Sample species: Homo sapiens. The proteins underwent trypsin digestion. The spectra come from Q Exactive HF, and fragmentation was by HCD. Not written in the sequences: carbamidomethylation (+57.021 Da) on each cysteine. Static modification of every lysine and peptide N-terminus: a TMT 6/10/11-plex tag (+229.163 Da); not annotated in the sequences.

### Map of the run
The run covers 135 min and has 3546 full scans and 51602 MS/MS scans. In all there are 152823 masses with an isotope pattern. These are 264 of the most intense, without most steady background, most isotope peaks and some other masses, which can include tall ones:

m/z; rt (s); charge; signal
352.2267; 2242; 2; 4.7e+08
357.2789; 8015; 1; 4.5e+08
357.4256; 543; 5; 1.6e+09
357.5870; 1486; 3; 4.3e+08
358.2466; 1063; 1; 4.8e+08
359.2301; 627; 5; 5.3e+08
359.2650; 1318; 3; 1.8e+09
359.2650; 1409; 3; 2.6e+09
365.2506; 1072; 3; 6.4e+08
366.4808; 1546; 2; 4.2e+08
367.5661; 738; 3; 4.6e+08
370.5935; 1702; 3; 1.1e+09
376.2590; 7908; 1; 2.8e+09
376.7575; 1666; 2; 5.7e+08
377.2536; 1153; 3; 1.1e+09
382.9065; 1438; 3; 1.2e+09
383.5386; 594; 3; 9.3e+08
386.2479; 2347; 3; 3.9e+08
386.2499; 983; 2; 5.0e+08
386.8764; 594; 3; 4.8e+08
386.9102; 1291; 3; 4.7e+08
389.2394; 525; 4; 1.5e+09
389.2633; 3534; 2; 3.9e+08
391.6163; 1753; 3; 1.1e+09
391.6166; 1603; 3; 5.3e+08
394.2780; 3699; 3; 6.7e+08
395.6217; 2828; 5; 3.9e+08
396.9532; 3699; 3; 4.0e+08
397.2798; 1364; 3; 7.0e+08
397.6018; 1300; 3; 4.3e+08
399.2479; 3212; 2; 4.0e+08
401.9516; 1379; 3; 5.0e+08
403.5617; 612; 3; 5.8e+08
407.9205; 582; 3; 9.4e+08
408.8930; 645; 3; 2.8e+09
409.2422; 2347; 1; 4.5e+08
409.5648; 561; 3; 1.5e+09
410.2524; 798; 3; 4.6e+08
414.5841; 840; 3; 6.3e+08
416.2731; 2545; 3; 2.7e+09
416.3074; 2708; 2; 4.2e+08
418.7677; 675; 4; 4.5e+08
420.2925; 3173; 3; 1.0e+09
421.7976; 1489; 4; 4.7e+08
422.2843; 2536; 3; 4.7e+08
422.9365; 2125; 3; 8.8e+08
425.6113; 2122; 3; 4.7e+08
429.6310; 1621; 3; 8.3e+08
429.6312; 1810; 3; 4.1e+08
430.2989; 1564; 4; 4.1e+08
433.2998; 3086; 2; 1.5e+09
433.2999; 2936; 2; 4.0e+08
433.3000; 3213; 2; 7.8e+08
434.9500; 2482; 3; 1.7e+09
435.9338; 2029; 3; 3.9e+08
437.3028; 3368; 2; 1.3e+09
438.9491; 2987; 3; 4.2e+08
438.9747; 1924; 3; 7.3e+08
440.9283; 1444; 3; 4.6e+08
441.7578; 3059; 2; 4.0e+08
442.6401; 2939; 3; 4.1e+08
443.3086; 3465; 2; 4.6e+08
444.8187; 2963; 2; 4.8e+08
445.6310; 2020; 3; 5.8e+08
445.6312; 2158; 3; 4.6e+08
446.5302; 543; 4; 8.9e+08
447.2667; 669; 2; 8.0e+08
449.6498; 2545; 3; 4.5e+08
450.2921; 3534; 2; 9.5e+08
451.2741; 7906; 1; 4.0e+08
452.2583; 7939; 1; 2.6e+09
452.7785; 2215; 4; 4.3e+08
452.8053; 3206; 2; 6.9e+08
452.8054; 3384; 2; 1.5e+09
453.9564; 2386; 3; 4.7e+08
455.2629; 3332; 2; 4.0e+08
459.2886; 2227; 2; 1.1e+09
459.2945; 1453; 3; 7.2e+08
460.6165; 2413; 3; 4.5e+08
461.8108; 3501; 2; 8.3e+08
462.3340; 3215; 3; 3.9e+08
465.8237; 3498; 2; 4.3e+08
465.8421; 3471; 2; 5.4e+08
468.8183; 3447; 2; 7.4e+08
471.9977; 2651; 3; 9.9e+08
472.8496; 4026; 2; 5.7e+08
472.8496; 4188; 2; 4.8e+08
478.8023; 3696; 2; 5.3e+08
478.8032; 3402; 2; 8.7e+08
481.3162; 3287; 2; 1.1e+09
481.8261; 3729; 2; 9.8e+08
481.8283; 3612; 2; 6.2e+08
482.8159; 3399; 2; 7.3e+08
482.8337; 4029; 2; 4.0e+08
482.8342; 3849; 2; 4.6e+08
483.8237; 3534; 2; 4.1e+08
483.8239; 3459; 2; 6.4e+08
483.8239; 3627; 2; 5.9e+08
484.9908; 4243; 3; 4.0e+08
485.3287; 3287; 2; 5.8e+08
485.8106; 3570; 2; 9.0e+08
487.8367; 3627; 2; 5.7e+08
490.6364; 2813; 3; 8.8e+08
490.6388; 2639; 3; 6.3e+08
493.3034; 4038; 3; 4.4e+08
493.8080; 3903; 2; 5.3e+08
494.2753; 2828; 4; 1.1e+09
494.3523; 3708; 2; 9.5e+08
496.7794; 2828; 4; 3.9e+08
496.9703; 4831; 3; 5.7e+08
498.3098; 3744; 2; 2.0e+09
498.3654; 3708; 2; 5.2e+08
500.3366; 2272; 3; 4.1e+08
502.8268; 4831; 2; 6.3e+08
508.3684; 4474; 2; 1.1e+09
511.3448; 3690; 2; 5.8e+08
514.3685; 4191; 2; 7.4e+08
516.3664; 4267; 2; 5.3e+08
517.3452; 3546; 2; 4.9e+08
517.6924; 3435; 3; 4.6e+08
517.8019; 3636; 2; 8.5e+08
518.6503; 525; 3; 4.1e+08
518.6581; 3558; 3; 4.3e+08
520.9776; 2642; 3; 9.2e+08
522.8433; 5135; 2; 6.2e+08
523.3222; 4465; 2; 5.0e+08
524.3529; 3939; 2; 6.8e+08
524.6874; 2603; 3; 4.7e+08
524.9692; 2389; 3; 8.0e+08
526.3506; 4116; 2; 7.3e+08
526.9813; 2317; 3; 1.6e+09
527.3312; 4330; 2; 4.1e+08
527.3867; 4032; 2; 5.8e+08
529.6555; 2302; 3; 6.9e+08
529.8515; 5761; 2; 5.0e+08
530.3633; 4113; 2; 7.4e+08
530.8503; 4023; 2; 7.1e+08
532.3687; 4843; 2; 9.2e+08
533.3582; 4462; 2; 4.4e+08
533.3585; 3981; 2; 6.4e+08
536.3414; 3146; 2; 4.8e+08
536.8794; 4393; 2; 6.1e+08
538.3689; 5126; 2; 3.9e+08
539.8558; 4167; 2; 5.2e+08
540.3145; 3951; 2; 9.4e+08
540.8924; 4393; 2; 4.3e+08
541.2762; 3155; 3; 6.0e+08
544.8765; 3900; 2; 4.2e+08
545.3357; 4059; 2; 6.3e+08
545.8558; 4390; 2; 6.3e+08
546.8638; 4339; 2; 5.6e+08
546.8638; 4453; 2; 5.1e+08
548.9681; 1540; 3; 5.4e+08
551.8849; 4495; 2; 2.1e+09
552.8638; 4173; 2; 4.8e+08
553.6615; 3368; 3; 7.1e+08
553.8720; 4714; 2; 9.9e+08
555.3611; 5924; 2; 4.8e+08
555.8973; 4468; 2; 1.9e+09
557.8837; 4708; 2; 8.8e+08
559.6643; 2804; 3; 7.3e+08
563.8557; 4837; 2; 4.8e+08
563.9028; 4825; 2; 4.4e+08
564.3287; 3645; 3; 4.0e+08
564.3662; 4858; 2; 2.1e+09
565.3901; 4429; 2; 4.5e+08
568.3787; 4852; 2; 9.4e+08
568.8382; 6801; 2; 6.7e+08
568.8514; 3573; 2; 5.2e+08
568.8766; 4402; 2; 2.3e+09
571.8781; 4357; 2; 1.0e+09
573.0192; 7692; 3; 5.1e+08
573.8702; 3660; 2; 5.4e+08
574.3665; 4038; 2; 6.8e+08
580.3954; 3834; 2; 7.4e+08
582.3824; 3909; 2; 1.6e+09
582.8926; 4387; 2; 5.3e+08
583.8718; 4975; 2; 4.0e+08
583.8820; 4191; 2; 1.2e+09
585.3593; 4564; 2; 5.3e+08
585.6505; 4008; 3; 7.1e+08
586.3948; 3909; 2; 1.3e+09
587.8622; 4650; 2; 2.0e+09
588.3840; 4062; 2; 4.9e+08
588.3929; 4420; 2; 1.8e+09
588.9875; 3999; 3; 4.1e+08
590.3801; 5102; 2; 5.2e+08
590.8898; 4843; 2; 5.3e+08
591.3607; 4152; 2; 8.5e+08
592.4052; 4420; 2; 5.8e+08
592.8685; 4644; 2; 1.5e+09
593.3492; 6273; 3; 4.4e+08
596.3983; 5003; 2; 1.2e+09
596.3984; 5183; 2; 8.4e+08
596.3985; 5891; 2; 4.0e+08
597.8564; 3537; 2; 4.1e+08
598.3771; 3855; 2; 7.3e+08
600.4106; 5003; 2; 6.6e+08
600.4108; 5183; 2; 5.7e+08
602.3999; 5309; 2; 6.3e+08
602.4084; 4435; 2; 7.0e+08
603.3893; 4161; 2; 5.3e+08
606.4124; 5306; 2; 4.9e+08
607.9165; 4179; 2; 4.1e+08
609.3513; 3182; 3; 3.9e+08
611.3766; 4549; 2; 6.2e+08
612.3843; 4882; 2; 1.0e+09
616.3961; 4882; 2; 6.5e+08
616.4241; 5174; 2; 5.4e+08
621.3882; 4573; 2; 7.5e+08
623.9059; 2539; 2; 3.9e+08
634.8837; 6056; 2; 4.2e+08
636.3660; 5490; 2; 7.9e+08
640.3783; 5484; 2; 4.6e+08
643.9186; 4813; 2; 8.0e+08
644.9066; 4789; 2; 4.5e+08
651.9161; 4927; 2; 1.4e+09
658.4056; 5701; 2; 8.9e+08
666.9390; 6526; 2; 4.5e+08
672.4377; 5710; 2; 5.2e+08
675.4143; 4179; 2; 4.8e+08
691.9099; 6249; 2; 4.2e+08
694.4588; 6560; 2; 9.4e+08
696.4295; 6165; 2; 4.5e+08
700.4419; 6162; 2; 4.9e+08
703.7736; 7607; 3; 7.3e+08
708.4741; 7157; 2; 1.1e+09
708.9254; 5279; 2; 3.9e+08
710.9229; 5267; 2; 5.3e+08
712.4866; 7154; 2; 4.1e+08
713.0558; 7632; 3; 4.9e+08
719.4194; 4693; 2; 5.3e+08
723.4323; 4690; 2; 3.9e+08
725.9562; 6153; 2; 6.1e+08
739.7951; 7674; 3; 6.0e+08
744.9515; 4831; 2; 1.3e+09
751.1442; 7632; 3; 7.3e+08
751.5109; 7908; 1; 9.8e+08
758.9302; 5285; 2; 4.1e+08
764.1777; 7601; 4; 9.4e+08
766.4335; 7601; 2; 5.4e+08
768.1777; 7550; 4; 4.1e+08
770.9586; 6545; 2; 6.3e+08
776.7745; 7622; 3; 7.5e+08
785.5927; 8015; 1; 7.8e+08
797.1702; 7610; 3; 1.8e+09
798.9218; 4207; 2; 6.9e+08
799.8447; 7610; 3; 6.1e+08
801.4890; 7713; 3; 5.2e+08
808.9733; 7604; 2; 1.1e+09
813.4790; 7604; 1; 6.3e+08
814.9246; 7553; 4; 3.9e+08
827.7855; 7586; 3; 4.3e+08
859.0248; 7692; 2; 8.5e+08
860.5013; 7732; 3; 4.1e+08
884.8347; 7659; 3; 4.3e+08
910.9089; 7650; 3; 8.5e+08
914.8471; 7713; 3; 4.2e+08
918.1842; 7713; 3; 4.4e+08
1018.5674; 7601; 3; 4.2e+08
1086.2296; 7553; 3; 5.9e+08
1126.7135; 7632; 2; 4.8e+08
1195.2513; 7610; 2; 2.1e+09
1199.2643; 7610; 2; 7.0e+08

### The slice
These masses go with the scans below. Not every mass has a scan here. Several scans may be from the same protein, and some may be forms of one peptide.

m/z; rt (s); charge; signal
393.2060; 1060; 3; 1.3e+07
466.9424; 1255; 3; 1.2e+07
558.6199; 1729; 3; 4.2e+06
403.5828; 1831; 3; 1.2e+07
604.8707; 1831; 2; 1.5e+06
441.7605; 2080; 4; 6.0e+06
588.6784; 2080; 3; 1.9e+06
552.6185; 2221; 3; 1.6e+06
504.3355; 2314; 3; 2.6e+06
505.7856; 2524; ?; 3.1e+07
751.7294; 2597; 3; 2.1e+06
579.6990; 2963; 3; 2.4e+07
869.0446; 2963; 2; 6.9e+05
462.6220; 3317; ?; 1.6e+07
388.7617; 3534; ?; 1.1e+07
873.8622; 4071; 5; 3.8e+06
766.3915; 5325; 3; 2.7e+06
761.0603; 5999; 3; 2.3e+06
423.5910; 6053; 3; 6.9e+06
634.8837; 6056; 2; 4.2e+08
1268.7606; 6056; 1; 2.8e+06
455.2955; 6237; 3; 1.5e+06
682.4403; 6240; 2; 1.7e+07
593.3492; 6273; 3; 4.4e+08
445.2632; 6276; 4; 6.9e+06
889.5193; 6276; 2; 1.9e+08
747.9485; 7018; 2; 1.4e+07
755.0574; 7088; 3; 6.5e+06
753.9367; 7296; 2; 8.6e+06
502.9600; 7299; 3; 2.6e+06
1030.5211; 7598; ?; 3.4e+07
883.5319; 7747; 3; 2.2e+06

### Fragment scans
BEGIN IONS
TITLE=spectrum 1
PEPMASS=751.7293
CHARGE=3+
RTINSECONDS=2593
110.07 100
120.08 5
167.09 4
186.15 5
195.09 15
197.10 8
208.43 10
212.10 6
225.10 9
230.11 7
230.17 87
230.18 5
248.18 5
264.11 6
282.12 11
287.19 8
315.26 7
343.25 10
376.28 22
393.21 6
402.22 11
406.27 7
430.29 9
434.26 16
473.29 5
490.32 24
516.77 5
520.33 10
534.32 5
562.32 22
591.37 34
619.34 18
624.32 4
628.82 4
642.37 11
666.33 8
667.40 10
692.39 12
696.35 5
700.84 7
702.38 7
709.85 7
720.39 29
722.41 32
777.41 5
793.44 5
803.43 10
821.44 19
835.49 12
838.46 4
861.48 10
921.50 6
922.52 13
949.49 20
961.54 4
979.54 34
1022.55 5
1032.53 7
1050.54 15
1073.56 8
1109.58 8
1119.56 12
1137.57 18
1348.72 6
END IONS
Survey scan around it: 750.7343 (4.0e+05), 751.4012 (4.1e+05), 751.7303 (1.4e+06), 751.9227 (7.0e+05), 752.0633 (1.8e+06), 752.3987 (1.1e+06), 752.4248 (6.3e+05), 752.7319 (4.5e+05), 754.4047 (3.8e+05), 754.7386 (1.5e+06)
Proposed peptide: GFQGTTQTSHGSLMTNK
Posterior probability: 99%
From: Terminal nucleotidyltransferase 4B (TENT4B, Q8NDF8)
Matched peaks: 110.07 (immonium H); 230.17 (cleaved tag); 591.37 (y3); 979.54 (y7); 722.41 (y4); 720.39 (b5); 490.32 (y2); 562.32 (b3); 376.28 (y1); 949.49 (b7); 821.44 (b6); 619.34 (b4); 1137.57 (b9); 434.26 (b2); 195.09 (int(HG)); 1050.54 (b8); 922.52 (y6); 1119.56 (b9-H2O); 692.39 (a5); 835.49 (y5); 282.12 (int(SHG)); 803.43 (b6-H2O); 225.10 (int(SH)); 287.19 (b1); 666.33 (b11++); 197.10 (int(SH-CO)); 1109.58 (a9); 1032.53 (b8-H2O); 230.11 (int(TQ)); 406.27 (a2); 700.84 (b12-H2O++); 702.38 (b5-H2O); 709.85 (b12++); 921.50 (a7); 264.11 (int(SHG-H2O)); 212.10 (int(TQ-H2O)); 534.32 (a3); 1022.55 (a8); 120.08 (immonium F); 473.29 (y2-NH3); 793.44 (a6); 961.54 (y7-H2O); 167.09 (int(HG-CO)); 628.82 (b10-H2O++)

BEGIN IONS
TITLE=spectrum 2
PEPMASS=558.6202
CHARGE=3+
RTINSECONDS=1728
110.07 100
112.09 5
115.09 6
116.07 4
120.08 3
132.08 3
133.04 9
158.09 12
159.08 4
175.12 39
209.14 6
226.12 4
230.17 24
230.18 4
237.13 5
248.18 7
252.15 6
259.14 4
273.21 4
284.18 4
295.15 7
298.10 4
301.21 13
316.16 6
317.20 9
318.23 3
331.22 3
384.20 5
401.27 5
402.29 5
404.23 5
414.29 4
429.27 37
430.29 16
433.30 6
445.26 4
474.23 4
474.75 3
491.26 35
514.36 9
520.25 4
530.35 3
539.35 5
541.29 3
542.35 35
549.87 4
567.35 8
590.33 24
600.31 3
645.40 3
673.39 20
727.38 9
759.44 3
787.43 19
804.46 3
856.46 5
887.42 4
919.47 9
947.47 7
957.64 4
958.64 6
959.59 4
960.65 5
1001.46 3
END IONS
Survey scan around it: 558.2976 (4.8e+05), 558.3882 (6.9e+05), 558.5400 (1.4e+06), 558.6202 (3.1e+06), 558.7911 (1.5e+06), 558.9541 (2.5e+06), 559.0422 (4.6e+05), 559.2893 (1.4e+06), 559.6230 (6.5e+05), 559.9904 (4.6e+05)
Proposed peptide: AQLMNCHVSAGTR
Posterior probability: 99%
From: Nucleus accumbens-associated protein 1 (NACC1, Q96RE7)
Matched peaks: 110.07 (immonium H); 175.12 (y1); 429.27 (b2); 491.26 (y5); 542.35 (b3); 590.33 (y6); 230.17 (cleaved tag); 673.39 (b4); 787.43 (b5); 301.21 (b1); 158.09 (y1-NH3); 919.47 (a6); 514.36 (a3); 727.38 (y7); 133.04 (immonium C(cam)); 947.47 (b6); 209.14 (int(HV-CO)); 316.16 (y3-NH3); 404.23 (y4); 237.13 (int(HV)); 112.09 (immonium R-NH3); 401.27 (a2); 298.10 (int(CH)); 273.21 (a1); 887.42 (y8); 159.08 (int(SA)); 474.23 (y5-NH3); 259.14 (y2-NH3); 759.44 (a5); 645.40 (a4); 1001.46 (y9)

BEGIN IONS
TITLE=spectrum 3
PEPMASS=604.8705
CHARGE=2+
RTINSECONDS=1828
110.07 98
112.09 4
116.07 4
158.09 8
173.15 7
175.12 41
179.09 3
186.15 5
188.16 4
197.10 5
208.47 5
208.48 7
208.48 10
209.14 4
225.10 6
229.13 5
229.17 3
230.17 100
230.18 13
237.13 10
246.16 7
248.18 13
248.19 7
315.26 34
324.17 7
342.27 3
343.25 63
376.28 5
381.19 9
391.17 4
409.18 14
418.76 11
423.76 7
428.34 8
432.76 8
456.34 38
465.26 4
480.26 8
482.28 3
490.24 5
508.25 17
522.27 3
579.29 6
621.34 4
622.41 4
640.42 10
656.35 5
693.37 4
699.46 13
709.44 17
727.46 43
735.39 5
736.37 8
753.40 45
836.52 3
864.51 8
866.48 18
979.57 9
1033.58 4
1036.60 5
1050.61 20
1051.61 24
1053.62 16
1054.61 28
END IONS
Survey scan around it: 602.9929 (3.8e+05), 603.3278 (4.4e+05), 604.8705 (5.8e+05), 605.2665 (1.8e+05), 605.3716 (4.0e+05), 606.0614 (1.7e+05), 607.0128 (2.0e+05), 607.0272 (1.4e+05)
Proposed peptide: LLPSSHVAR
Posterior probability: 99%
From: Structural maintenance of chromosomes flexible hinge domain-containing protein 1 (SMCHD1, A6NHR9)
Matched peaks: 230.17 (cleaved tag); 110.07 (immonium H); 343.25 (b1); 753.40 (y7); 727.46 (b5); 175.12 (y1); 456.34 (b2); 315.26 (a1); 866.48 (y8); 508.25 (int(PSSHV)); 709.44 (b5-H2O); 409.18 (int(PSSH)); 699.46 (a5); 237.13 (int(HV)); 640.42 (b4); 158.09 (y1-NH3); 432.76 (b6++); 736.37 (y7-NH3); 428.34 (a2); 864.51 (b6); 423.76 (b6-H2O++); 246.16 (y2); 324.17 (int(SHV)); 225.10 (int(SH)); 579.29 (int(PSSHVA)); 656.35 (y6); 229.13 (y2-NH3); 735.39 (y7-H2O); 197.10 (int(SH-CO)); 465.26 (y4-NH3); 112.09 (immonium R-NH3); 622.41 (b4-H2O); 209.14 (int(HV-CO)); 482.28 (y4); 836.52 (a6)

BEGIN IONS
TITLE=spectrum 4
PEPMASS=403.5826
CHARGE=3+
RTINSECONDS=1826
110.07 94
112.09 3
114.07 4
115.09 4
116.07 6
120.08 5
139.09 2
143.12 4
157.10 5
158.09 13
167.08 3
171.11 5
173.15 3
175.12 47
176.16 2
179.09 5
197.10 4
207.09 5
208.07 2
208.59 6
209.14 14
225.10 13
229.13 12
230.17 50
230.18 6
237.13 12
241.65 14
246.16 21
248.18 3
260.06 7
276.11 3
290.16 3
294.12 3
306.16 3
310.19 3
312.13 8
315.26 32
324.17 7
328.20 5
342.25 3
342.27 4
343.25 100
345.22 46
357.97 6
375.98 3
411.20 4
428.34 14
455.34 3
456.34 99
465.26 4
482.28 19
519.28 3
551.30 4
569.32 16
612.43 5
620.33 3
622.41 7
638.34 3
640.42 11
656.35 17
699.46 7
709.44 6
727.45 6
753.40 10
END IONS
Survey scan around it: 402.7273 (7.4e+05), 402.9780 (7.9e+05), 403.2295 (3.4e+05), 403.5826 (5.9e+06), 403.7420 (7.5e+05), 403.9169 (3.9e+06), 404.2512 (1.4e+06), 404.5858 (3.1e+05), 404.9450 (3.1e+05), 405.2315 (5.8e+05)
Same neutral mass as scan 3, in a different charge state and at about the same time. Recurring here: scan 3's b2, b4, b5, y1, y2, y4, y6 and y7.
Proposed peptide: LLPSSHVAR
Posterior probability: 99%
From: Structural maintenance of chromosomes flexible hinge domain-containing protein 1 (SMCHD1, A6NHR9)
Matched peaks: 343.25 (b1); 456.34 (b2); 110.07 (immonium H); 230.17 (cleaved tag); 175.12 (y1); 345.22 (y3); 315.26 (a1); 246.16 (y2); 482.28 (y4); 656.35 (y6); 569.32 (y5); 241.65 (y4++); 209.14 (int(HV-CO)); 428.34 (a2); 225.10 (int(SH)); 158.09 (y1-NH3); 237.13 (int(HV)); 229.13 (y2-NH3); 640.42 (b4); 753.40 (y7); 312.13 (int(SSH)); 622.41 (b4-H2O); 699.46 (a5); 324.17 (int(SHV)); 727.45 (b5); 709.44 (b5-H2O); 612.43 (a4); 207.09 (int(SH-H2O)); 328.20 (y3-NH3); 171.11 (int(VA)); 197.10 (int(SH-CO)); 551.30 (y5-H2O); 411.20 (int(SSHV)); 465.26 (y4-NH3); 143.12 (int(VA-CO)); 112.09 (immonium R-NH3); 306.16 (int(SHV-H2O)); 294.12 (int(SSH-H2O)); 638.34 (y6-H2O)

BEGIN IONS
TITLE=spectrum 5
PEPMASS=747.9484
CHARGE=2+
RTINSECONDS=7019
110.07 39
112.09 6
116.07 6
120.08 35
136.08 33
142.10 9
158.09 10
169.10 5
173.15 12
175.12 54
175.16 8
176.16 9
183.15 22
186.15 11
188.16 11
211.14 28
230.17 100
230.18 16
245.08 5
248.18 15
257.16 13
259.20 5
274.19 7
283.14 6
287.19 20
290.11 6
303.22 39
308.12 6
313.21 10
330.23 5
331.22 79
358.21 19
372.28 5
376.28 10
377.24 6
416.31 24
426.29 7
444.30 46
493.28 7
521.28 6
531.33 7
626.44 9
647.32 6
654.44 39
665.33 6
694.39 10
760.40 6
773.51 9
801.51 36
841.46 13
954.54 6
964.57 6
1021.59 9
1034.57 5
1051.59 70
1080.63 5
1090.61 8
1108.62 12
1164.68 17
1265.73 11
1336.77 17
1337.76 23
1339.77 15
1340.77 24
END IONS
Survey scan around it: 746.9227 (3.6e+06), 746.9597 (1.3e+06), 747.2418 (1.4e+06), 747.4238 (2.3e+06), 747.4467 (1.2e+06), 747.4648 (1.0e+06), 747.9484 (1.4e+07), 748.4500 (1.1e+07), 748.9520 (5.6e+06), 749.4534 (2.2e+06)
Proposed peptide: TLPLFYGSIVR
Posterior probability: 99%
From: Structural maintenance of chromosomes flexible hinge domain-containing protein 1 (SMCHD1, A6NHR9)
Matched peaks: 230.17 (cleaved tag); 331.22 (b1); 1051.59 (y9); 175.12 (y1); 444.30 (b2); 303.22 (a1); 654.44 (b4); 801.51 (b5); 120.08 (immonium F); 136.08 (immonium Y); 211.14 (int(LP)); 416.31 (a2); 183.15 (int(LP-CO)); 358.21 (int(PLF)); 1164.68 (y10); 257.16 (y2-NH3); 841.46 (y7); 1108.62 (b8); 694.39 (y6); 158.09 (y1-NH3); 1021.59 (b7); 626.44 (a4); 773.51 (a5); 1090.61 (b8-H2O); 274.19 (y2); 426.29 (b2-H2O); 531.33 (y5); 954.54 (y8); 521.28 (int(PLFY)); 665.33 (int(PLFYGS)); 290.11 (int(YGS-H2O)); 308.12 (int(YGS)); 964.57 (b6); 112.09 (immonium R-NH3); 1080.63 (a8); 1034.57 (y9-NH3)

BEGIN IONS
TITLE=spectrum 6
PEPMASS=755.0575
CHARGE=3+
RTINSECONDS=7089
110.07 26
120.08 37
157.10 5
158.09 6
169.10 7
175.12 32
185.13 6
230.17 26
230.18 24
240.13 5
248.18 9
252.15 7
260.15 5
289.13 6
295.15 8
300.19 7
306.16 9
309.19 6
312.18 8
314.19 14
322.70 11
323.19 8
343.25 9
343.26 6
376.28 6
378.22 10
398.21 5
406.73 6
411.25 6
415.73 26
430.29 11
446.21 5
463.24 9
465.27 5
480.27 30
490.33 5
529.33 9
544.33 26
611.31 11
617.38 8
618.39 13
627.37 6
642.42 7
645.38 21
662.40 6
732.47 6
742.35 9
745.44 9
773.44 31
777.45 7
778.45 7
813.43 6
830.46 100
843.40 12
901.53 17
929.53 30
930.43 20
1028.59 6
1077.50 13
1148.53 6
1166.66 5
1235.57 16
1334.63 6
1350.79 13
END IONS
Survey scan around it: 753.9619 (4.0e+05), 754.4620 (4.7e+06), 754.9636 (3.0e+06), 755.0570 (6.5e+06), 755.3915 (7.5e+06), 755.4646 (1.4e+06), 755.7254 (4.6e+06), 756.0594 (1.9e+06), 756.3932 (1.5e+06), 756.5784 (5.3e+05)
Proposed peptide: LSNTQGVVSAFSTMMS[Dehydrated]VHR
Posterior probability: 90%
From: ATP synthase peripheral stalk subunit OSCP, mitochondrial (ATP5PO, P48047)
Matched peaks: 830.46 (b6); 120.08 (immonium F); 175.12 (y1); 773.44 (b5); 480.27 (y4); 929.53 (b7); 544.33 (b3); 230.17 (cleaved tag); 110.07 (immonium H); 645.38 (b4); 930.43 (y8); 901.53 (a7); 1235.57 (y11); 1077.50 (y9); 843.40 (y7); 430.29 (b2); 611.31 (y5); 742.35 (y6); 343.25 (b1); 463.24 (y4-NH3); 745.44 (a5); 306.16 (y5++); 312.18 (y2); 295.15 (y2-NH3); 617.38 (a4); 169.10 (int(S[Dehydrated]V)); 411.25 (y3); 627.37 (b4-H2O); 1148.53 (y10); 158.09 (y1-NH3); 1334.63 (y12); 1028.59 (b8); 813.43 (b6-NH3); 157.10 (int(GV))

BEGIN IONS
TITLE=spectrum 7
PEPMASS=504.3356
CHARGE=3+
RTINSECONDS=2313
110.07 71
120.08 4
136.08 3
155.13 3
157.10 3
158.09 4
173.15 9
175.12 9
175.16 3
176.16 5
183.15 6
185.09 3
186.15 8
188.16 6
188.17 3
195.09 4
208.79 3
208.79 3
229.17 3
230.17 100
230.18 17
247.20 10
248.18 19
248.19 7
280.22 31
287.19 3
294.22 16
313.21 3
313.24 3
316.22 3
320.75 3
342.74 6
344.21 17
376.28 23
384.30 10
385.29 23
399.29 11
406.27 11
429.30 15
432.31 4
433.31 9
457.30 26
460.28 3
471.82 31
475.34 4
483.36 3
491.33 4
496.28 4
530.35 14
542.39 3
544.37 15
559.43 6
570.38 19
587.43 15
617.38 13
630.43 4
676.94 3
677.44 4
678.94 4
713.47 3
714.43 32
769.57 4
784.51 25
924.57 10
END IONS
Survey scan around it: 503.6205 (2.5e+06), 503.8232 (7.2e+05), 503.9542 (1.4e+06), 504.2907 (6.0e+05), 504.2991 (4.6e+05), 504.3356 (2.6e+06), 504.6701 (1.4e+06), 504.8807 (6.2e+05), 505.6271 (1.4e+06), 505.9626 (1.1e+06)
Proposed peptide: KPLPSGPK
Posterior probability: 99%
From: TBC domain-containing protein kinase-like protein (TBCK, Q8TEA7)
Matched peaks: 230.17 (cleaved tag); 714.43 (y5); 376.28 (y1); 294.22 (b1++); 587.43 (b1); 530.35 (y3); 617.38 (y4); 399.29 (b3++); 924.57 (y7); 559.43 (a1); 342.74 (b2++); 491.33 (b5++); 769.57 (a3)

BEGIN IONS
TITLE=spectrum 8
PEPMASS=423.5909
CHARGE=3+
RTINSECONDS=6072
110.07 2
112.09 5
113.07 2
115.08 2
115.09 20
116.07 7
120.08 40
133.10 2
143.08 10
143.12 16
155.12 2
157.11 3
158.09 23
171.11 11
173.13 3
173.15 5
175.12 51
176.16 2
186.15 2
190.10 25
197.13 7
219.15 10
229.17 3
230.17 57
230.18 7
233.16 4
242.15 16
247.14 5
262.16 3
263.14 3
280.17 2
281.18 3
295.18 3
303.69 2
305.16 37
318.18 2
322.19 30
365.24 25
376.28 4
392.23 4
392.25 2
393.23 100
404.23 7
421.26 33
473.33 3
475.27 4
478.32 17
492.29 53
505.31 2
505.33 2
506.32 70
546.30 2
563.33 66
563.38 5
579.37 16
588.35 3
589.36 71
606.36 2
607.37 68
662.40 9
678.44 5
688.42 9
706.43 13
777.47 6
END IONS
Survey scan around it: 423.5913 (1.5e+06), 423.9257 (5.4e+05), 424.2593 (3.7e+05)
Proposed peptide: YLTVAAVFR
Posterior probability: 99%
From: Tubulin beta-4B chain (TUBB4B, P68371) (or a close relative)
Matched peaks: 393.23 (b1); 589.36 (b3-H2O); 506.32 (b2); 607.37 (b3); 563.33 (y5); 230.17 (cleaved tag); 492.29 (y4); 175.12 (y1); 120.08 (immonium F); 305.16 (y2-NH3); 421.26 (y3); 322.19 (y2); 365.24 (a1); 158.09 (y1-NH3); 115.09 (int(AA-CO)); 478.32 (a2); 143.12 (int(VA-CO)); 242.15 (int(VAA)); 579.37 (a3); 706.43 (b4); 171.11 (int(VA)); 219.15 (int(VF-CO)); 143.08 (int(AA)); 662.40 (y6); 688.42 (b4-H2O); 404.23 (y3-NH3); 777.47 (b5); 112.09 (immonium R-NH3); 678.44 (a4); 247.14 (int(VF)); 475.27 (y4-NH3); 157.11 (y1-H2O); 546.30 (y5-NH3); 318.18 (int(AVF))

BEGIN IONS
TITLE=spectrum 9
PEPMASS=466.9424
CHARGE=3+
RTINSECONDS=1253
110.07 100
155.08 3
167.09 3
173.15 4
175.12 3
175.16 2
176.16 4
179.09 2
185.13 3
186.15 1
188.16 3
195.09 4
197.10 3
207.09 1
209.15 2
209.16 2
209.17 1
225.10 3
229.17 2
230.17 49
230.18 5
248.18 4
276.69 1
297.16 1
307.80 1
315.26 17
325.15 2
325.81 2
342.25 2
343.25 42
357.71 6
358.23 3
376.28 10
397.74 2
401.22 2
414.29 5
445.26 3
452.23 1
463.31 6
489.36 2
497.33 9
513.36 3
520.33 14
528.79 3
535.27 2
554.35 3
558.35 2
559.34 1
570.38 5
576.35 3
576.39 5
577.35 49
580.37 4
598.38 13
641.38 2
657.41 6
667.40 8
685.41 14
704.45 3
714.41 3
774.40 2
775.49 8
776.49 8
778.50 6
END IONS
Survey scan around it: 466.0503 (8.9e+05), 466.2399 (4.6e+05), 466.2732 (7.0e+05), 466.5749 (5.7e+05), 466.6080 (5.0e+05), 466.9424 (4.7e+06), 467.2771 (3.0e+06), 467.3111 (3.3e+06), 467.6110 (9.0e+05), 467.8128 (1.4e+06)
Proposed peptide: LPGTSHGGSK
Posterior probability: 99%
From: Structural maintenance of chromosomes flexible hinge domain-containing protein 1 (SMCHD1, A6NHR9)
Matched peaks: 110.07 (immonium H); 577.35 (y4); 230.17 (cleaved tag); 343.25 (b1); 315.26 (a1); 520.33 (y3); 685.41 (b5); 598.38 (b4); 376.28 (y1); 497.33 (b3); 667.40 (b5-H2O); 463.31 (y2); 657.41 (a5); 357.71 (y5++); 570.38 (a4); 580.37 (b4-H2O); 195.09 (int(HG)); 197.10 (int(SH-CO)); 225.10 (int(SH)); 714.41 (y5); 528.79 (y9++); 167.09 (int(HG-CO)); 155.08 (int(PG)); 401.22 (y6++); 559.34 (y4-H2O); 207.09 (int(SH-H2O))

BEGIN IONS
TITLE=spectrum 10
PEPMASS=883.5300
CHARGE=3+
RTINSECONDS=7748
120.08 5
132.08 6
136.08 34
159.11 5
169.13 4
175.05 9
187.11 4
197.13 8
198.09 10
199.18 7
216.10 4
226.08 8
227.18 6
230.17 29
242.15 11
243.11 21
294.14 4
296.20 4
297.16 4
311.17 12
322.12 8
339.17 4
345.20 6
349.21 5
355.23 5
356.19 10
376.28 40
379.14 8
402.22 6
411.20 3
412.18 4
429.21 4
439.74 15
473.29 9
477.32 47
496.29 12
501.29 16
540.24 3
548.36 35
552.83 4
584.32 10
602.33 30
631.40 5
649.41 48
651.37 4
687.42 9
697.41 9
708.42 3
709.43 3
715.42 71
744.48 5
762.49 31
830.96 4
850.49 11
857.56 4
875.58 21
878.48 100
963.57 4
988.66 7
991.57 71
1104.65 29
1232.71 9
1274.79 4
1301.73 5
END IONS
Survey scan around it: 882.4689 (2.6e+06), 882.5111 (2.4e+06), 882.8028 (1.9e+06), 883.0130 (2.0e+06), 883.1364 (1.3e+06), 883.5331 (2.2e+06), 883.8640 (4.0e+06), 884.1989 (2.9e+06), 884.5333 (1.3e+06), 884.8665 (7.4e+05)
Proposed peptide: DGVTLYLLQSVNQLLLTATK
Posterior probability: 99%
From: Structural maintenance of chromosomes flexible hinge domain-containing protein 1 (SMCHD1, A6NHR9)
Matched peaks: 878.48 (b6); 991.57 (b7); 715.42 (b5); 649.41 (y4); 477.32 (y2); 376.28 (y1); 548.36 (y3); 136.08 (immonium Y); 762.49 (y5); 602.33 (b4); 230.17 (cleaved tag); 1104.65 (b8); 243.11 (int(NQ)); 875.58 (y6); 501.29 (b3); 242.15 (int(LQ)); 850.49 (a6); 198.09 (int(QS-H2O)); 356.19 (int(NQL)); 584.32 (b4-H2O); 697.41 (b5-H2O); 687.42 (a5); 473.29 (a3); 1232.71 (b9); 199.18 (int(LL-CO)); 988.66 (y7); 227.18 (int(LL)); 402.22 (b2); 345.20 (b1); 1301.73 (b10-H2O); 159.11 (int(SV-CO)); 631.40 (y4-H2O); 744.48 (y5-H2O); 355.23 (int(LLQ)); 429.21 (int(QSVN)); 216.10 (int(QS)); 963.57 (a7); 187.11 (int(SV)); 857.56 (y6-H2O)

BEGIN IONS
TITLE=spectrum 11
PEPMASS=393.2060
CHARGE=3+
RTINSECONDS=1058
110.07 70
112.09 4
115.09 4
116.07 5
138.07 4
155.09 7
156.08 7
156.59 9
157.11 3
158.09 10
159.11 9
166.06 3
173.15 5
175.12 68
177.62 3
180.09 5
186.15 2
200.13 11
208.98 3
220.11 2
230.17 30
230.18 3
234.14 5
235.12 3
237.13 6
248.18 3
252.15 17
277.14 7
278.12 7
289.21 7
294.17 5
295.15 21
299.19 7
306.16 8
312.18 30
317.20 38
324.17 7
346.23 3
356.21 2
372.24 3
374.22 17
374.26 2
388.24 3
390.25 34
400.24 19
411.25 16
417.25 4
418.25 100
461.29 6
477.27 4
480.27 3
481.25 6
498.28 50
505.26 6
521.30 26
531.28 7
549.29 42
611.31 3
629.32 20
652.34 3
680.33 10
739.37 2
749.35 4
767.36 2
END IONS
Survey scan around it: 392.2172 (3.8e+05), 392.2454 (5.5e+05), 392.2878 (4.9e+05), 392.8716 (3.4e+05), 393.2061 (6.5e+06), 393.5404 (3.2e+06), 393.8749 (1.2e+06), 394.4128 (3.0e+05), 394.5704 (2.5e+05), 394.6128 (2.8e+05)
Compared with scan 6, the neutral mass is about 1085.55 Da lighter. The peaks in common include that scan's y1, y2 and y3.
Proposed peptide: STMMSVHR
Posterior probability: 99%
From: ATP synthase peripheral stalk subunit OSCP, mitochondrial (ATP5PO, P48047)
Matched peaks: 418.25 (b2); 110.07 (immonium H); 175.12 (y1); 498.28 (y4); 549.29 (b3); 317.20 (b1); 390.25 (a2); 230.17 (cleaved tag); 312.18 (y2); 521.30 (a3); 295.15 (y2-NH3); 629.32 (y5); 400.24 (b2-H2O); 411.25 (y3); 158.09 (y1-NH3); 680.33 (b4); 156.59 (y2++); 306.16 (y5-H2O++); 531.28 (b3-H2O); 289.21 (a1); 324.17 (int(SVH)); 237.13 (int(VH)); 481.25 (y4-NH3); 294.17 (y2-H2O); 749.35 (b5-H2O); 112.09 (immonium R-NH3); 157.11 (y1-H2O); 611.31 (y5-H2O); 480.27 (y4-H2O); 652.34 (a4); 739.37 (a5); 767.36 (b5)

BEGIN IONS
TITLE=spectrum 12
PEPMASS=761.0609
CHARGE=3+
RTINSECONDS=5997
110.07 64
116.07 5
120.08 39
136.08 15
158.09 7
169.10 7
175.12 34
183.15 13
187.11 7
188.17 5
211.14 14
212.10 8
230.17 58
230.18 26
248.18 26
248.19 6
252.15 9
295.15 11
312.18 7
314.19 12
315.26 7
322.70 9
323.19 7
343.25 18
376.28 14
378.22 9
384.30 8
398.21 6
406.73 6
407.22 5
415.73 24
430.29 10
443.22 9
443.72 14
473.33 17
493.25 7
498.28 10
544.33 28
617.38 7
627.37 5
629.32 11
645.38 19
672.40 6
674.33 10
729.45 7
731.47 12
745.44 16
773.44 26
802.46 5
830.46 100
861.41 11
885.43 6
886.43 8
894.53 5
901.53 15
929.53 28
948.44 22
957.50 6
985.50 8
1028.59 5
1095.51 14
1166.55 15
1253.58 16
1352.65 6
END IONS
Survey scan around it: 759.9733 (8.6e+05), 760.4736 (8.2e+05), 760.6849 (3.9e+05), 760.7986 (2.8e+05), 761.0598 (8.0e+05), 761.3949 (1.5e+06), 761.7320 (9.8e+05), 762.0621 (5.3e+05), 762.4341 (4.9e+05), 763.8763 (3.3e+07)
Relative to scan 6, this peptide measures about 18.01 Da heavier. Shared peaks include scan 6's b3, b4, b5, b6, b7, b8, y1 and y2. Shifted by that mass: scan 6's y4 to 498.28, y5 to 629.32, y7 to 861.41, y8 to 948.44, y9 to 1095.51.
Proposed peptide: LSNTQGVVSAFSTMMSVHR
Posterior probability: 99%
From: ATP synthase peripheral stalk subunit OSCP, mitochondrial (ATP5PO, P48047)
Matched peaks: 830.46 (b6); 110.07 (immonium H); 230.17 (cleaved tag); 120.08 (immonium F); 175.12 (y1); 544.33 (b3); 929.53 (b7); 773.44 (b5); 948.44 (y8); 645.38 (b4); 343.25 (b1); 1253.58 (y11); 745.44 (a5); 1166.55 (y10); 901.53 (a7); 1095.51 (y9); 629.32 (y5); 861.41 (y7); 295.15 (y2-NH3); 498.28 (y4); 430.29 (b2); 158.09 (y1-NH3); 312.18 (y2); 617.38 (a4); 315.26 (a1); 187.11 (int(VS)); 169.10 (int(VS-H2O)); 1352.65 (y12); 627.37 (b4-H2O); 1028.59 (b8); 802.46 (a6)

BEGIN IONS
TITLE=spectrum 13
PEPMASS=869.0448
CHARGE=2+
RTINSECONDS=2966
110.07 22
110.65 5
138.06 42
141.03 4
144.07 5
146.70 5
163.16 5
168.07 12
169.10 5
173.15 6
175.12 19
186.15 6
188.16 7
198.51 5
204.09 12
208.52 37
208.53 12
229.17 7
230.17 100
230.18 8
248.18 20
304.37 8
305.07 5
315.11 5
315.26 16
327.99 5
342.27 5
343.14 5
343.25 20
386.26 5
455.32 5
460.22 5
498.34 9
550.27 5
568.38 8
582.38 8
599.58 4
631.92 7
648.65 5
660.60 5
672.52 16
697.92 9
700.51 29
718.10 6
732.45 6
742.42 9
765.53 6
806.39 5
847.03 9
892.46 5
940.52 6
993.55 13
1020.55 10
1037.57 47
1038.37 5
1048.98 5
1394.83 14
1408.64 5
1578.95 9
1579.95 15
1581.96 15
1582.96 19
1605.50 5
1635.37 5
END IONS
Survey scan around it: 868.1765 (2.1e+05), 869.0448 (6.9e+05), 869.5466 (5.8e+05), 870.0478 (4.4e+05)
Proposed peptide: IKPPTPAVSNVR
Posterior probability: 99%
From: Structural maintenance of chromosomes flexible hinge domain-containing protein 1 (SMCHD1, A6NHR9)
Matched peaks: 230.17 (cleaved tag); 1037.57 (y10); 700.51 (b2); 343.25 (b1); 175.12 (y1); 315.26 (a1); 672.52 (a2); 1394.83 (y11); 1020.55 (y10-NH3); 697.92 (y11++); 742.42 (y7); 582.38 (b7++); 631.92 (b8++); 732.45 (b10++); 940.52 (y9)

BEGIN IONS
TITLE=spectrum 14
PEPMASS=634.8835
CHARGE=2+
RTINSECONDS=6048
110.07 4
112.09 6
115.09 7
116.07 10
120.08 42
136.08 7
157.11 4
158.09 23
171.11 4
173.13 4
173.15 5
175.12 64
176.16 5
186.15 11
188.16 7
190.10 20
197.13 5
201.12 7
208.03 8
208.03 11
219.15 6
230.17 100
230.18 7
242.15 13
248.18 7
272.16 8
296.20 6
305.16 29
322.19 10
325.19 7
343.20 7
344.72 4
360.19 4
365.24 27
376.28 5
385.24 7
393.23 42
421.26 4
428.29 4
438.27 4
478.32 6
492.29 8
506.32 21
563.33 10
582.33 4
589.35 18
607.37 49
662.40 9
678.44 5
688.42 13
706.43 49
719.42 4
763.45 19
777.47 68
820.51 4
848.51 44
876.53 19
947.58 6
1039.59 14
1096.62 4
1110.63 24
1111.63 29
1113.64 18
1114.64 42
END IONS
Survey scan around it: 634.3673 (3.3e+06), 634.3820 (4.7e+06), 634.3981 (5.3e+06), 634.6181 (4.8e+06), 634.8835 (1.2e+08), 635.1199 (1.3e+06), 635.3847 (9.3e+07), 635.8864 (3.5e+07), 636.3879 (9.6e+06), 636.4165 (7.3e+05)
The same neutral mass as scan 8, in a different charge state and at about the same time. The peaks in common include that scan's b4, b5, y1, y2, y3, y4, y5 and y6.
Proposed peptide: YLTVAAVFR
Posterior probability: 99%
From: Tubulin beta-4B chain (TUBB4B, P68371) (or a close relative)
Matched peaks: 230.17 (cleaved tag); 777.47 (b5); 175.12 (y1); 607.37 (b3); 706.43 (b4); 848.51 (b6); 120.08 (immonium F); 393.23 (b1); 305.16 (y2-NH3); 365.24 (a1); 158.09 (y1-NH3); 506.32 (b2); 876.53 (y8); 763.45 (y7); 589.35 (b3-H2O); 688.42 (b4-H2O); 242.15 (int(VAA)); 322.19 (y2); 563.33 (y5); 662.40 (y6); 492.29 (y4); 272.16 (int(TVA)); 343.20 (int(TVAA)); 136.08 (immonium Y); 385.24 (int(LTVA)); 201.12 (int(TV)); 478.32 (a2); 112.09 (immonium R-NH3); 947.58 (b7); 678.44 (a4); 173.13 (int(TV-CO)); 171.11 (int(VA)); 820.51 (a6); 157.11 (y1-H2O); 421.26 (y3)

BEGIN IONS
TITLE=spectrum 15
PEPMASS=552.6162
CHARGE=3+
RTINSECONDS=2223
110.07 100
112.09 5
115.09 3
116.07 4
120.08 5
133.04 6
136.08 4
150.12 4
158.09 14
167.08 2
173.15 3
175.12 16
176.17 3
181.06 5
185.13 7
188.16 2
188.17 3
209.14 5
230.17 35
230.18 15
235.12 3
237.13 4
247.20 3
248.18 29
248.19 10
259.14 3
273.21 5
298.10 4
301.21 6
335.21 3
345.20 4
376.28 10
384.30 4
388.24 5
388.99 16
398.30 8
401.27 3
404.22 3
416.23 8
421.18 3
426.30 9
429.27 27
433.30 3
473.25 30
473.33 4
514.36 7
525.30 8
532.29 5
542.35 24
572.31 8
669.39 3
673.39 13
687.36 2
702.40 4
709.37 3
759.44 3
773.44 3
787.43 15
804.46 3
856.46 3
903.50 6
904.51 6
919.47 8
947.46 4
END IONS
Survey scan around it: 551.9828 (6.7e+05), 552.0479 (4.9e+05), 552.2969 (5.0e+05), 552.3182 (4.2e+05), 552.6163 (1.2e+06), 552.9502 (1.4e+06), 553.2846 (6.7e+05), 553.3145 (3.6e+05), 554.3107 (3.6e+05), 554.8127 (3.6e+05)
Compared with scan 2, this peptide measures about 18.01 Da lighter. Shared peaks include scan 2's b1, b2, b3, b4, b5, b6, y1 and y4. Shifted by that mass: scan 2's y5 to 473.25, y6 to 572.31, y7 to 709.37.
Proposed peptide: AQLMNCHVS[Dehydrated]AGTR
Posterior probability: 90%
From: Nucleus accumbens-associated protein 1 (NACC1, Q96RE7)
Matched peaks: 110.07 (immonium H); 230.17 (cleaved tag); 473.25 (y5); 429.27 (b2); 542.35 (b3); 175.12 (y1); 787.43 (b5); 158.09 (y1-NH3); 673.39 (b4); 919.47 (a6); 572.31 (y6); 514.36 (a3); 301.21 (b1); 133.04 (immonium C(cam)); 209.14 (int(HV-CO)); 273.21 (a1); 112.09 (immonium R-NH3); 298.10 (int(CH)); 947.46 (b6); 237.13 (int(HV)); 259.14 (y2-NH3); 401.27 (a2); 404.22 (y4); 709.37 (y7); 759.44 (a5)

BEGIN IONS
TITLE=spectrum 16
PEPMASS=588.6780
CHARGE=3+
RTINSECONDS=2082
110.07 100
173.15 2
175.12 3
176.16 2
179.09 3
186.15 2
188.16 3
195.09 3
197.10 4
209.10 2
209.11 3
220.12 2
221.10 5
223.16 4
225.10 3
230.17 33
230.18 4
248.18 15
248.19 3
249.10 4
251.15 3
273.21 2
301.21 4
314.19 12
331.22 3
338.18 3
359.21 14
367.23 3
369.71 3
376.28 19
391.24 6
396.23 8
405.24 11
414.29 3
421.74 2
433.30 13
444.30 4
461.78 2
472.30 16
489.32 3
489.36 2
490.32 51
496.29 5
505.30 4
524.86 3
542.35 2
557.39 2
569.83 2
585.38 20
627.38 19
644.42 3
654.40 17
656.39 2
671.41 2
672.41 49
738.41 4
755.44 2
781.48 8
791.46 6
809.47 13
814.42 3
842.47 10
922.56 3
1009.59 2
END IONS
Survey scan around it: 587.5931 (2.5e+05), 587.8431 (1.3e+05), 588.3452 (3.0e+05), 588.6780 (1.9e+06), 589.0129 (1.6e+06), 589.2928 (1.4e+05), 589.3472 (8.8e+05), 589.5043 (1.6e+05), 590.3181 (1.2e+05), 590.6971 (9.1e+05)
Proposed peptide: EIISHISQHGGK
Posterior probability: 99%
From: Structural maintenance of chromosomes flexible hinge domain-containing protein 1 (SMCHD1, A6NHR9)
Matched peaks: 110.07 (immonium H); 490.32 (y3); 672.41 (b4); 230.17 (cleaved tag); 585.38 (b3); 376.28 (y1); 627.38 (y4); 654.40 (b4-H2O); 472.30 (b2); 359.21 (b1); 433.30 (y2); 809.47 (b5); 314.19 (y4++); 405.24 (b5++); 842.47 (y6); 781.48 (a5); 396.23 (b5-H2O++); 791.46 (b5-H2O); 496.29 (b7-H2O++); 444.30 (a2); 197.10 (int(SH-CO)); 505.30 (b7++); 223.16 (int(HI-CO)); 738.41 (y5-NH3); 922.56 (b6); 338.18 (int(ISH)); 644.42 (a4); 251.15 (int(HI)); 331.22 (a1); 195.09 (int(HG)); 225.10 (int(SH)); 369.71 (y5-NH3++); 557.39 (a3); 461.78 (b6++); 421.74 (y6++); 755.44 (y5); 1009.59 (b7)

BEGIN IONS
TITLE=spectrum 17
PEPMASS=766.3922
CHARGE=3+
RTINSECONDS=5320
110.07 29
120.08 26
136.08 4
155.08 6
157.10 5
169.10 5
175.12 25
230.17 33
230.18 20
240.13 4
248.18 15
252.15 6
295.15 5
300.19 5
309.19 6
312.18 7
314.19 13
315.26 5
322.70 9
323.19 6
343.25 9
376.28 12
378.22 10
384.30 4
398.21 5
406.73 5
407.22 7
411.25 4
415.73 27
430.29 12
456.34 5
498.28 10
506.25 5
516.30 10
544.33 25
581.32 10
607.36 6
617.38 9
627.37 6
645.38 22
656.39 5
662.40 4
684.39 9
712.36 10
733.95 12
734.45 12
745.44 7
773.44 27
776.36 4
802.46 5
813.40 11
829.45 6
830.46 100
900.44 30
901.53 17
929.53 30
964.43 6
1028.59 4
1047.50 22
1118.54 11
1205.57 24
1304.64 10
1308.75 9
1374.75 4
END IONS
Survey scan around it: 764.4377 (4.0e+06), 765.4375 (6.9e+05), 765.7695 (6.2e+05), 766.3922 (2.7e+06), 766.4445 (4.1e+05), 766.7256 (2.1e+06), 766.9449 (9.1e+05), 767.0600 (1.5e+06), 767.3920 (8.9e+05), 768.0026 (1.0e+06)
Proposed peptide: LSNTQGVVSAFSTM[Oxidation]MSVHR
Posterior probability: 50%
Not ruled out: LSNTQGVVSAFSTMM[Oxidation]SVHR 50%
The site of the modification is ambiguous.
From: ATP synthase peripheral stalk subunit OSCP, mitochondrial (ATP5PO, P48047)
Matched peaks (best match): 830.46 (b6); 230.17 (cleaved tag); 929.53 (b7); 900.44 (y8-CH4SO); 110.07 (immonium H); 773.44 (b5); 120.08 (immonium F); 175.12 (y1); 544.33 (b3); 1205.57 (y11-CH4SO); 645.38 (b4); 1047.50 (y9-CH4SO); 901.53 (a7); 430.29 (b2); 1118.54 (y10-CH4SO); 813.40 (y7-CH4SO); 1304.64 (y12-CH4SO); 712.36 (y6-CH4SO); 498.28 (y4); 617.38 (a4); 343.25 (b1); 312.18 (y2); 745.44 (a5); 627.37 (b4-H2O); 964.43 (y8); 295.15 (y2-NH3); 315.26 (a1); 157.10 (int(GV)); 802.46 (a6); 1028.59 (b8); 411.25 (y3); 776.36 (y6)

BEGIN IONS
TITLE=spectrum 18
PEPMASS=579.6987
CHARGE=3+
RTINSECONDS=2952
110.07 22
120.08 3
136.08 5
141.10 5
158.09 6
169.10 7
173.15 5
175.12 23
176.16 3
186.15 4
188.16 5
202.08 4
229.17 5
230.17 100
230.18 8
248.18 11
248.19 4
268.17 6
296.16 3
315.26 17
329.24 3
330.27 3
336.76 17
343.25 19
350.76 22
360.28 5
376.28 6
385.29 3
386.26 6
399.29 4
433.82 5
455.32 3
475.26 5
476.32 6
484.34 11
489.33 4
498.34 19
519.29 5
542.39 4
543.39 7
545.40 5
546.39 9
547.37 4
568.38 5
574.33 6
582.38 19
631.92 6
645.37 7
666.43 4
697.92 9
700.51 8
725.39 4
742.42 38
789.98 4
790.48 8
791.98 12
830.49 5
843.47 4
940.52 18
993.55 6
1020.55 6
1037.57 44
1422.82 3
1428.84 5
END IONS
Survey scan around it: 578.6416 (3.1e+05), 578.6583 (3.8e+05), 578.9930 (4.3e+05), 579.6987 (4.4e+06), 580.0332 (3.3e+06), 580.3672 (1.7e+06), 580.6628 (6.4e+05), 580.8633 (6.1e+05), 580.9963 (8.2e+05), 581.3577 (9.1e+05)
The same neutral mass as scan 13, at another charge and at about the same time. The peaks in common include scan 13's b2, b7++, b8++, y1, y7, y9, y10 and y11++.
Proposed peptide: IKPPTPAVSNVR
Posterior probability: 99%
From: Structural maintenance of chromosomes flexible hinge domain-containing protein 1 (SMCHD1, A6NHR9)
Matched peaks: 230.17 (cleaved tag); 1037.57 (y10); 742.42 (y7); 175.12 (y1); 350.76 (b2++); 582.38 (b7++); 498.34 (b5++); 343.25 (b1); 940.52 (y9); 315.26 (a1); 697.92 (y11++); 700.51 (b2); 169.10 (int(PA)); 645.37 (y6); 158.09 (y1-NH3); 631.92 (b8++); 268.17 (int(PAV)); 574.33 (y5); 1020.55 (y10-NH3); 519.29 (y10++); 475.26 (y4); 141.10 (int(PA-CO)); 489.33 (b5-H2O++); 399.29 (b3++); 666.43 (b9-H2O++); 843.47 (y8); 725.39 (y7-NH3); 202.08 (int(SN)); 455.32 (int(KP)); 296.16 (int(PPT))

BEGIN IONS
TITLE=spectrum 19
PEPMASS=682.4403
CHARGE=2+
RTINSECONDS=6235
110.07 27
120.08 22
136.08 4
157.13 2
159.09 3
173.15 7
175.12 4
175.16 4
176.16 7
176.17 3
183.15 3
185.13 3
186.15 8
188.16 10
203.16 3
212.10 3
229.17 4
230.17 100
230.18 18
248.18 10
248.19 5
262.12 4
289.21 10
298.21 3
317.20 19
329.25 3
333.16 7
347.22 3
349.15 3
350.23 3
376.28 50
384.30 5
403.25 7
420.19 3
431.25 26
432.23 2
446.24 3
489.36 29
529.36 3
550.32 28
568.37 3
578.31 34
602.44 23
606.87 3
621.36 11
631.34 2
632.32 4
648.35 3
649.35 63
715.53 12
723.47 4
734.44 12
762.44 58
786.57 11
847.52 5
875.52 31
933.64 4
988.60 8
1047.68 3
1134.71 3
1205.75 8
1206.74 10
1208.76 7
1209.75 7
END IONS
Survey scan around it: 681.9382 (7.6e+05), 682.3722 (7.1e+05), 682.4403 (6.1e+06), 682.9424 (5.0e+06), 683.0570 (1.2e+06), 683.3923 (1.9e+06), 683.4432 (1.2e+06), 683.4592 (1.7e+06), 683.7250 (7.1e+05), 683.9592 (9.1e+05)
Proposed peptide: SNFALLLK
Posterior probability: 99%
From: Cytochrome P450 20A1 (CYP20A1, Q6UW02)
Matched peaks: 230.17 (cleaved tag); 649.35 (b4); 762.44 (b5); 376.28 (y1); 578.31 (b3); 875.52 (b6); 489.36 (y2); 550.32 (a3); 431.25 (b2); 602.44 (y3); 120.08 (immonium F); 317.20 (b1); 734.44 (a5); 715.53 (y4); 786.57 (y5); 621.36 (a4); 289.21 (a1); 988.60 (b7); 403.25 (a2); 333.16 (int(NFA)); 847.52 (a6); 933.64 (y6); 632.32 (b4-NH3); 262.12 (int(NF)); 185.13 (int(AL)); 446.24 (int(NFAL)); 1047.68 (y7); 298.21 (int(ALL)); 157.13 (int(AL-CO)); 631.34 (b4-H2O)

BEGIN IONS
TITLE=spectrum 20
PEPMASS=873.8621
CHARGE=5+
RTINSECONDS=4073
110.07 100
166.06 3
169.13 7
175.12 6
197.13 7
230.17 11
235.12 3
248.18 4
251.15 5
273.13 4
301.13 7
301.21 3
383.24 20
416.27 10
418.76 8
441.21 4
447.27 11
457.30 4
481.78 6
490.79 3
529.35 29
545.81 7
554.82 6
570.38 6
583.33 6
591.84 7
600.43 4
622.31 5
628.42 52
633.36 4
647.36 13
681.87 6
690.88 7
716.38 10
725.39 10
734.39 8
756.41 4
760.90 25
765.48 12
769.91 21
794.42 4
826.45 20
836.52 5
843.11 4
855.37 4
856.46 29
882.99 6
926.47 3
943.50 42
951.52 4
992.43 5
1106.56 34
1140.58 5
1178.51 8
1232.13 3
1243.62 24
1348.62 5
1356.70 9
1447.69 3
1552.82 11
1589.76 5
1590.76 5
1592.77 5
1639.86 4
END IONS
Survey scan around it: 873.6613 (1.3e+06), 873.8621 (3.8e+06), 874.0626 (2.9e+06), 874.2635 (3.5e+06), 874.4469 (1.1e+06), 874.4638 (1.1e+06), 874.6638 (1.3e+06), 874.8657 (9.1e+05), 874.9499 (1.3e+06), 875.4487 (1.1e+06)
Proposed peptide: SVLVHAGSQGQSSALLHPSPTNQQASPVIHYSPTNQQLR with an M+1 precursor
Posterior probability: 98%
From: Nuclear factor of activated T-cells, cytoplasmic 2 (NFATC2, Q13469)
Matched peaks: 110.07 (immonium H); 628.42 (b4); 943.50 (y8); 1106.56 (y9); 529.35 (b3); 856.46 (y7); 760.90 (b14-H2O++); 1243.62 (y10); 769.91 (b14++); 383.24 (b5++); 826.45 (b15++); 647.36 (b11++); 765.48 (b5); 230.17 (cleaved tag); 447.27 (b7++); 1552.82 (y13); 416.27 (b2); 725.39 (b13-H2O++); 1356.70 (y11); 418.76 (b6++); 734.39 (b13++); 545.81 (b9-H2O++); 690.88 (b12++); 169.13 (int(PV-CO)); 301.13 (int(HY)); 197.13 (int(PV)); 554.82 (b9++); 583.33 (b10++); 175.12 (y1); 481.78 (b8-H2O++); 681.87 (b12-H2O++); 882.99 (b16++); 836.52 (b6); 622.31 (y10++); 251.15 (int(LH)); 273.13 (int(HY-CO)); 600.43 (a4); 441.21 (int(PTNQ)); 951.52 (b17++); 1639.86 (y14); 490.79 (b8++); 926.47 (y8-NH3); 1232.13 (y22++); 235.12 (int(HP))

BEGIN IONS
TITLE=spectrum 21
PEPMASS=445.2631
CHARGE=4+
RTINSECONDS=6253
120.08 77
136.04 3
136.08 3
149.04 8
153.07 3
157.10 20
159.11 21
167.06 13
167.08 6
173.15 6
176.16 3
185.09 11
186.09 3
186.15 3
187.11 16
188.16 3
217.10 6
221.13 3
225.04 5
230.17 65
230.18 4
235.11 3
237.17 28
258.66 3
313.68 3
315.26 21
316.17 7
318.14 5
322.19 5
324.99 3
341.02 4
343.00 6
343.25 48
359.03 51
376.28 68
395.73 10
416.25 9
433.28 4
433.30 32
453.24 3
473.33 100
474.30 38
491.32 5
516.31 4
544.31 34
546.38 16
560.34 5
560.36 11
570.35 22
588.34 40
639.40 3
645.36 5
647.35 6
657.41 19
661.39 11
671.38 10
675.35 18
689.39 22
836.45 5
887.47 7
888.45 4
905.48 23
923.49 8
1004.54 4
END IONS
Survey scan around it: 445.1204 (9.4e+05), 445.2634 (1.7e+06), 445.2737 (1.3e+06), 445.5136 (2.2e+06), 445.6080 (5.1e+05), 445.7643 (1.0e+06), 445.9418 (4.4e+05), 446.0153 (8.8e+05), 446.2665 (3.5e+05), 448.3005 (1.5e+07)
Proposed peptide: IMNTFSVVPSPK
Posterior probability: 99%
From: Tubulin beta-4B chain (TUBB4B, P68371) (or a close relative)
Matched peaks: 473.33 (y2); 120.08 (immonium F); 376.28 (y1); 230.17 (cleaved tag); 343.25 (b1); 588.34 (b3); 474.30 (b2); 237.17 (y2++); 905.48 (b6-H2O); 689.39 (b4); 159.11 (int(SV-CO)); 315.26 (a1); 157.10 (int(PS-CO)); 657.41 (y4); 187.11 (int(SV)); 185.09 (int(PS)); 560.36 (y3); 661.39 (a4); 671.38 (b4-H2O); 923.49 (b6); 217.10 (int(FS-H2O)); 167.08 (int(PS-H2O)); 836.45 (b5); 560.34 (a3); 1004.54 (b7-H2O); 235.11 (int(FS)); 639.40 (y4-H2O)

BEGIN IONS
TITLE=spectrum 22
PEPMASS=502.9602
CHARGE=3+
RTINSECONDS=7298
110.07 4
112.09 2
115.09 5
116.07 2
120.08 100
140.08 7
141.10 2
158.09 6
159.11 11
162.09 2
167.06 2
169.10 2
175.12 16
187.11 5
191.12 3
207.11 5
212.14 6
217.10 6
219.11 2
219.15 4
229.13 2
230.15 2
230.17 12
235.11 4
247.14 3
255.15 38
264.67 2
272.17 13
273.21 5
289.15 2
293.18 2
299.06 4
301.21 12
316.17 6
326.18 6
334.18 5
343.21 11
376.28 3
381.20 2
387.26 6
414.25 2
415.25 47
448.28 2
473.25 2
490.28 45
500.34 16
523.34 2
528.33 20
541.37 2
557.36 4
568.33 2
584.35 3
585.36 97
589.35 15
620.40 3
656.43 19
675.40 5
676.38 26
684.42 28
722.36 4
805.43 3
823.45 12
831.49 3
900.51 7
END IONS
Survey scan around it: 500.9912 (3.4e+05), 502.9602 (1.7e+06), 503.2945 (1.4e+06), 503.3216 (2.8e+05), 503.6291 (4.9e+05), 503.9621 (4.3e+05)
Proposed peptide: ANLGVFSVFAPR
Posterior probability: 99%
From: Structural maintenance of chromosomes flexible hinge domain-containing protein 1 (SMCHD1, A6NHR9)
Matched peaks: 120.08 (immonium F); 585.36 (b4); 415.25 (b2); 490.28 (y4); 255.15 (y2-NH3); 684.42 (b5); 676.38 (y6); 528.33 (b3); 656.43 (a5); 500.34 (a3); 175.12 (y1); 589.35 (y5); 272.17 (y2); 230.17 (cleaved tag); 823.45 (y7); 301.21 (b1); 343.21 (y3); 159.11 (int(SV-CO)); 900.51 (b7-H2O); 158.09 (y1-NH3); 326.18 (y3-NH3); 217.10 (int(FS-H2O)); 316.17 (int(FAP)); 387.26 (a2); 334.18 (int(VFS)); 273.21 (a1); 207.11 (int(FS-CO)); 187.11 (int(SV)); 235.11 (int(FS)); 557.36 (a4); 219.15 (int(VF-CO)); 831.49 (b6); 191.12 (int(FA-CO)); 247.14 (int(VF)); 805.43 (y7-H2O); 112.09 (immonium R-NH3); 568.33 (b4-NH3); 219.11 (int(FA)); 169.10 (int(AP)); 141.10 (int(AP-CO)); 473.25 (y4-NH3)

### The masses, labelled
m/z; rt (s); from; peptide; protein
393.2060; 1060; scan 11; STMMSVHR; ATP5PO
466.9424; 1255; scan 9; LPGTSHGGSK; SMCHD1
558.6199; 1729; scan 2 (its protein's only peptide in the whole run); AQLMNCHVSAGTR; NACC1 (rests on one peptide)
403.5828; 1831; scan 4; LLPSSHVAR; SMCHD1
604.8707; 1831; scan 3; LLPSSHVAR; SMCHD1
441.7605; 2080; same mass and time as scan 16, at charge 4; EIISHISQHGGK; SMCHD1
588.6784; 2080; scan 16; EIISHISQHGGK; SMCHD1
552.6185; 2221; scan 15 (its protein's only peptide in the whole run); AQLMNCHVS[Dehydrated]AGTR; NACC1 (rests on one peptide)
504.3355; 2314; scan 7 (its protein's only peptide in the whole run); KPLPSGPK; TBCK (rests on one peptide)
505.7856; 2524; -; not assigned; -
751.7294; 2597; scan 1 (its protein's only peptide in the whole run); GFQGTTQTSHGSLMTNK; TENT4B (rests on one peptide)
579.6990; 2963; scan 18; IKPPTPAVSNVR; SMCHD1
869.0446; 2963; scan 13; IKPPTPAVSNVR; SMCHD1
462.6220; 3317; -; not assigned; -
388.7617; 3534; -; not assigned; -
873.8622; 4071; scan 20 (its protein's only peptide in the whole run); SVLVHAGSQGQSSALLHPSPTNQQASPVIHYSPTNQQLR with an M+1 precursor; NFATC2 (rests on one peptide)
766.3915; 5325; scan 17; LSNTQGVVSAFSTM[Oxidation]MSVHR (site uncertain); ATP5PO
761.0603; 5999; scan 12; LSNTQGVVSAFSTMMSVHR; ATP5PO
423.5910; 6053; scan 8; YLTVAAVFR; TUBB4B (or a close relative)
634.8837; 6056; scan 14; YLTVAAVFR; TUBB4B (or a close relative)
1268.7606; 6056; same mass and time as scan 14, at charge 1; YLTVAAVFR; TUBB4B (or a close relative)
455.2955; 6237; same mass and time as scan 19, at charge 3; SNFALLLK; CYP20A1
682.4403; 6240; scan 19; SNFALLLK; CYP20A1
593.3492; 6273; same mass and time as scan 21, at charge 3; IMNTFSVVPSPK; TUBB4B (or a close relative)
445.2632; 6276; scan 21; IMNTFSVVPSPK; TUBB4B (or a close relative)
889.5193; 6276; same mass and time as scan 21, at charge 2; IMNTFSVVPSPK; TUBB4B (or a close relative)
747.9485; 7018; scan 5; TLPLFYGSIVR; SMCHD1
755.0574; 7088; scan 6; LSNTQGVVSAFSTMMS[Dehydrated]VHR; ATP5PO
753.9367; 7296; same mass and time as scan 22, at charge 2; ANLGVFSVFAPR; SMCHD1
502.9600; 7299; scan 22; ANLGVFSVFAPR; SMCHD1
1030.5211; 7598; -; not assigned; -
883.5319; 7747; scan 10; DGVTLYLLQSVNQLLLTATK; SMCHD1

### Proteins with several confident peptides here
- Scans 3, 4, 5, 9, 10, 13, 16, 18 and 22: 7 peptides of Structural maintenance of chromosomes flexible hinge domain-containing protein 1 (SMCHD1, A6NHR9). These scans cover residues 93-112, 620-630, 733-742, 760-771, 1030-1038, 1325-1336 and 1495-1506 of its 2005 residues.
- Scans 6, 11, 12 and 17: 2 peptides of ATP synthase peripheral stalk subunit OSCP, mitochondrial (ATP5PO, P48047). These scans cover residues 118-136 of its 213 residues.
- Scans 8, 14 and 21: 2 peptides of Tubulin beta-4B chain (TUBB4B, P68371). These scans cover residues 163-174 and 310-318 of its 445 residues. Each could also come from a close relative.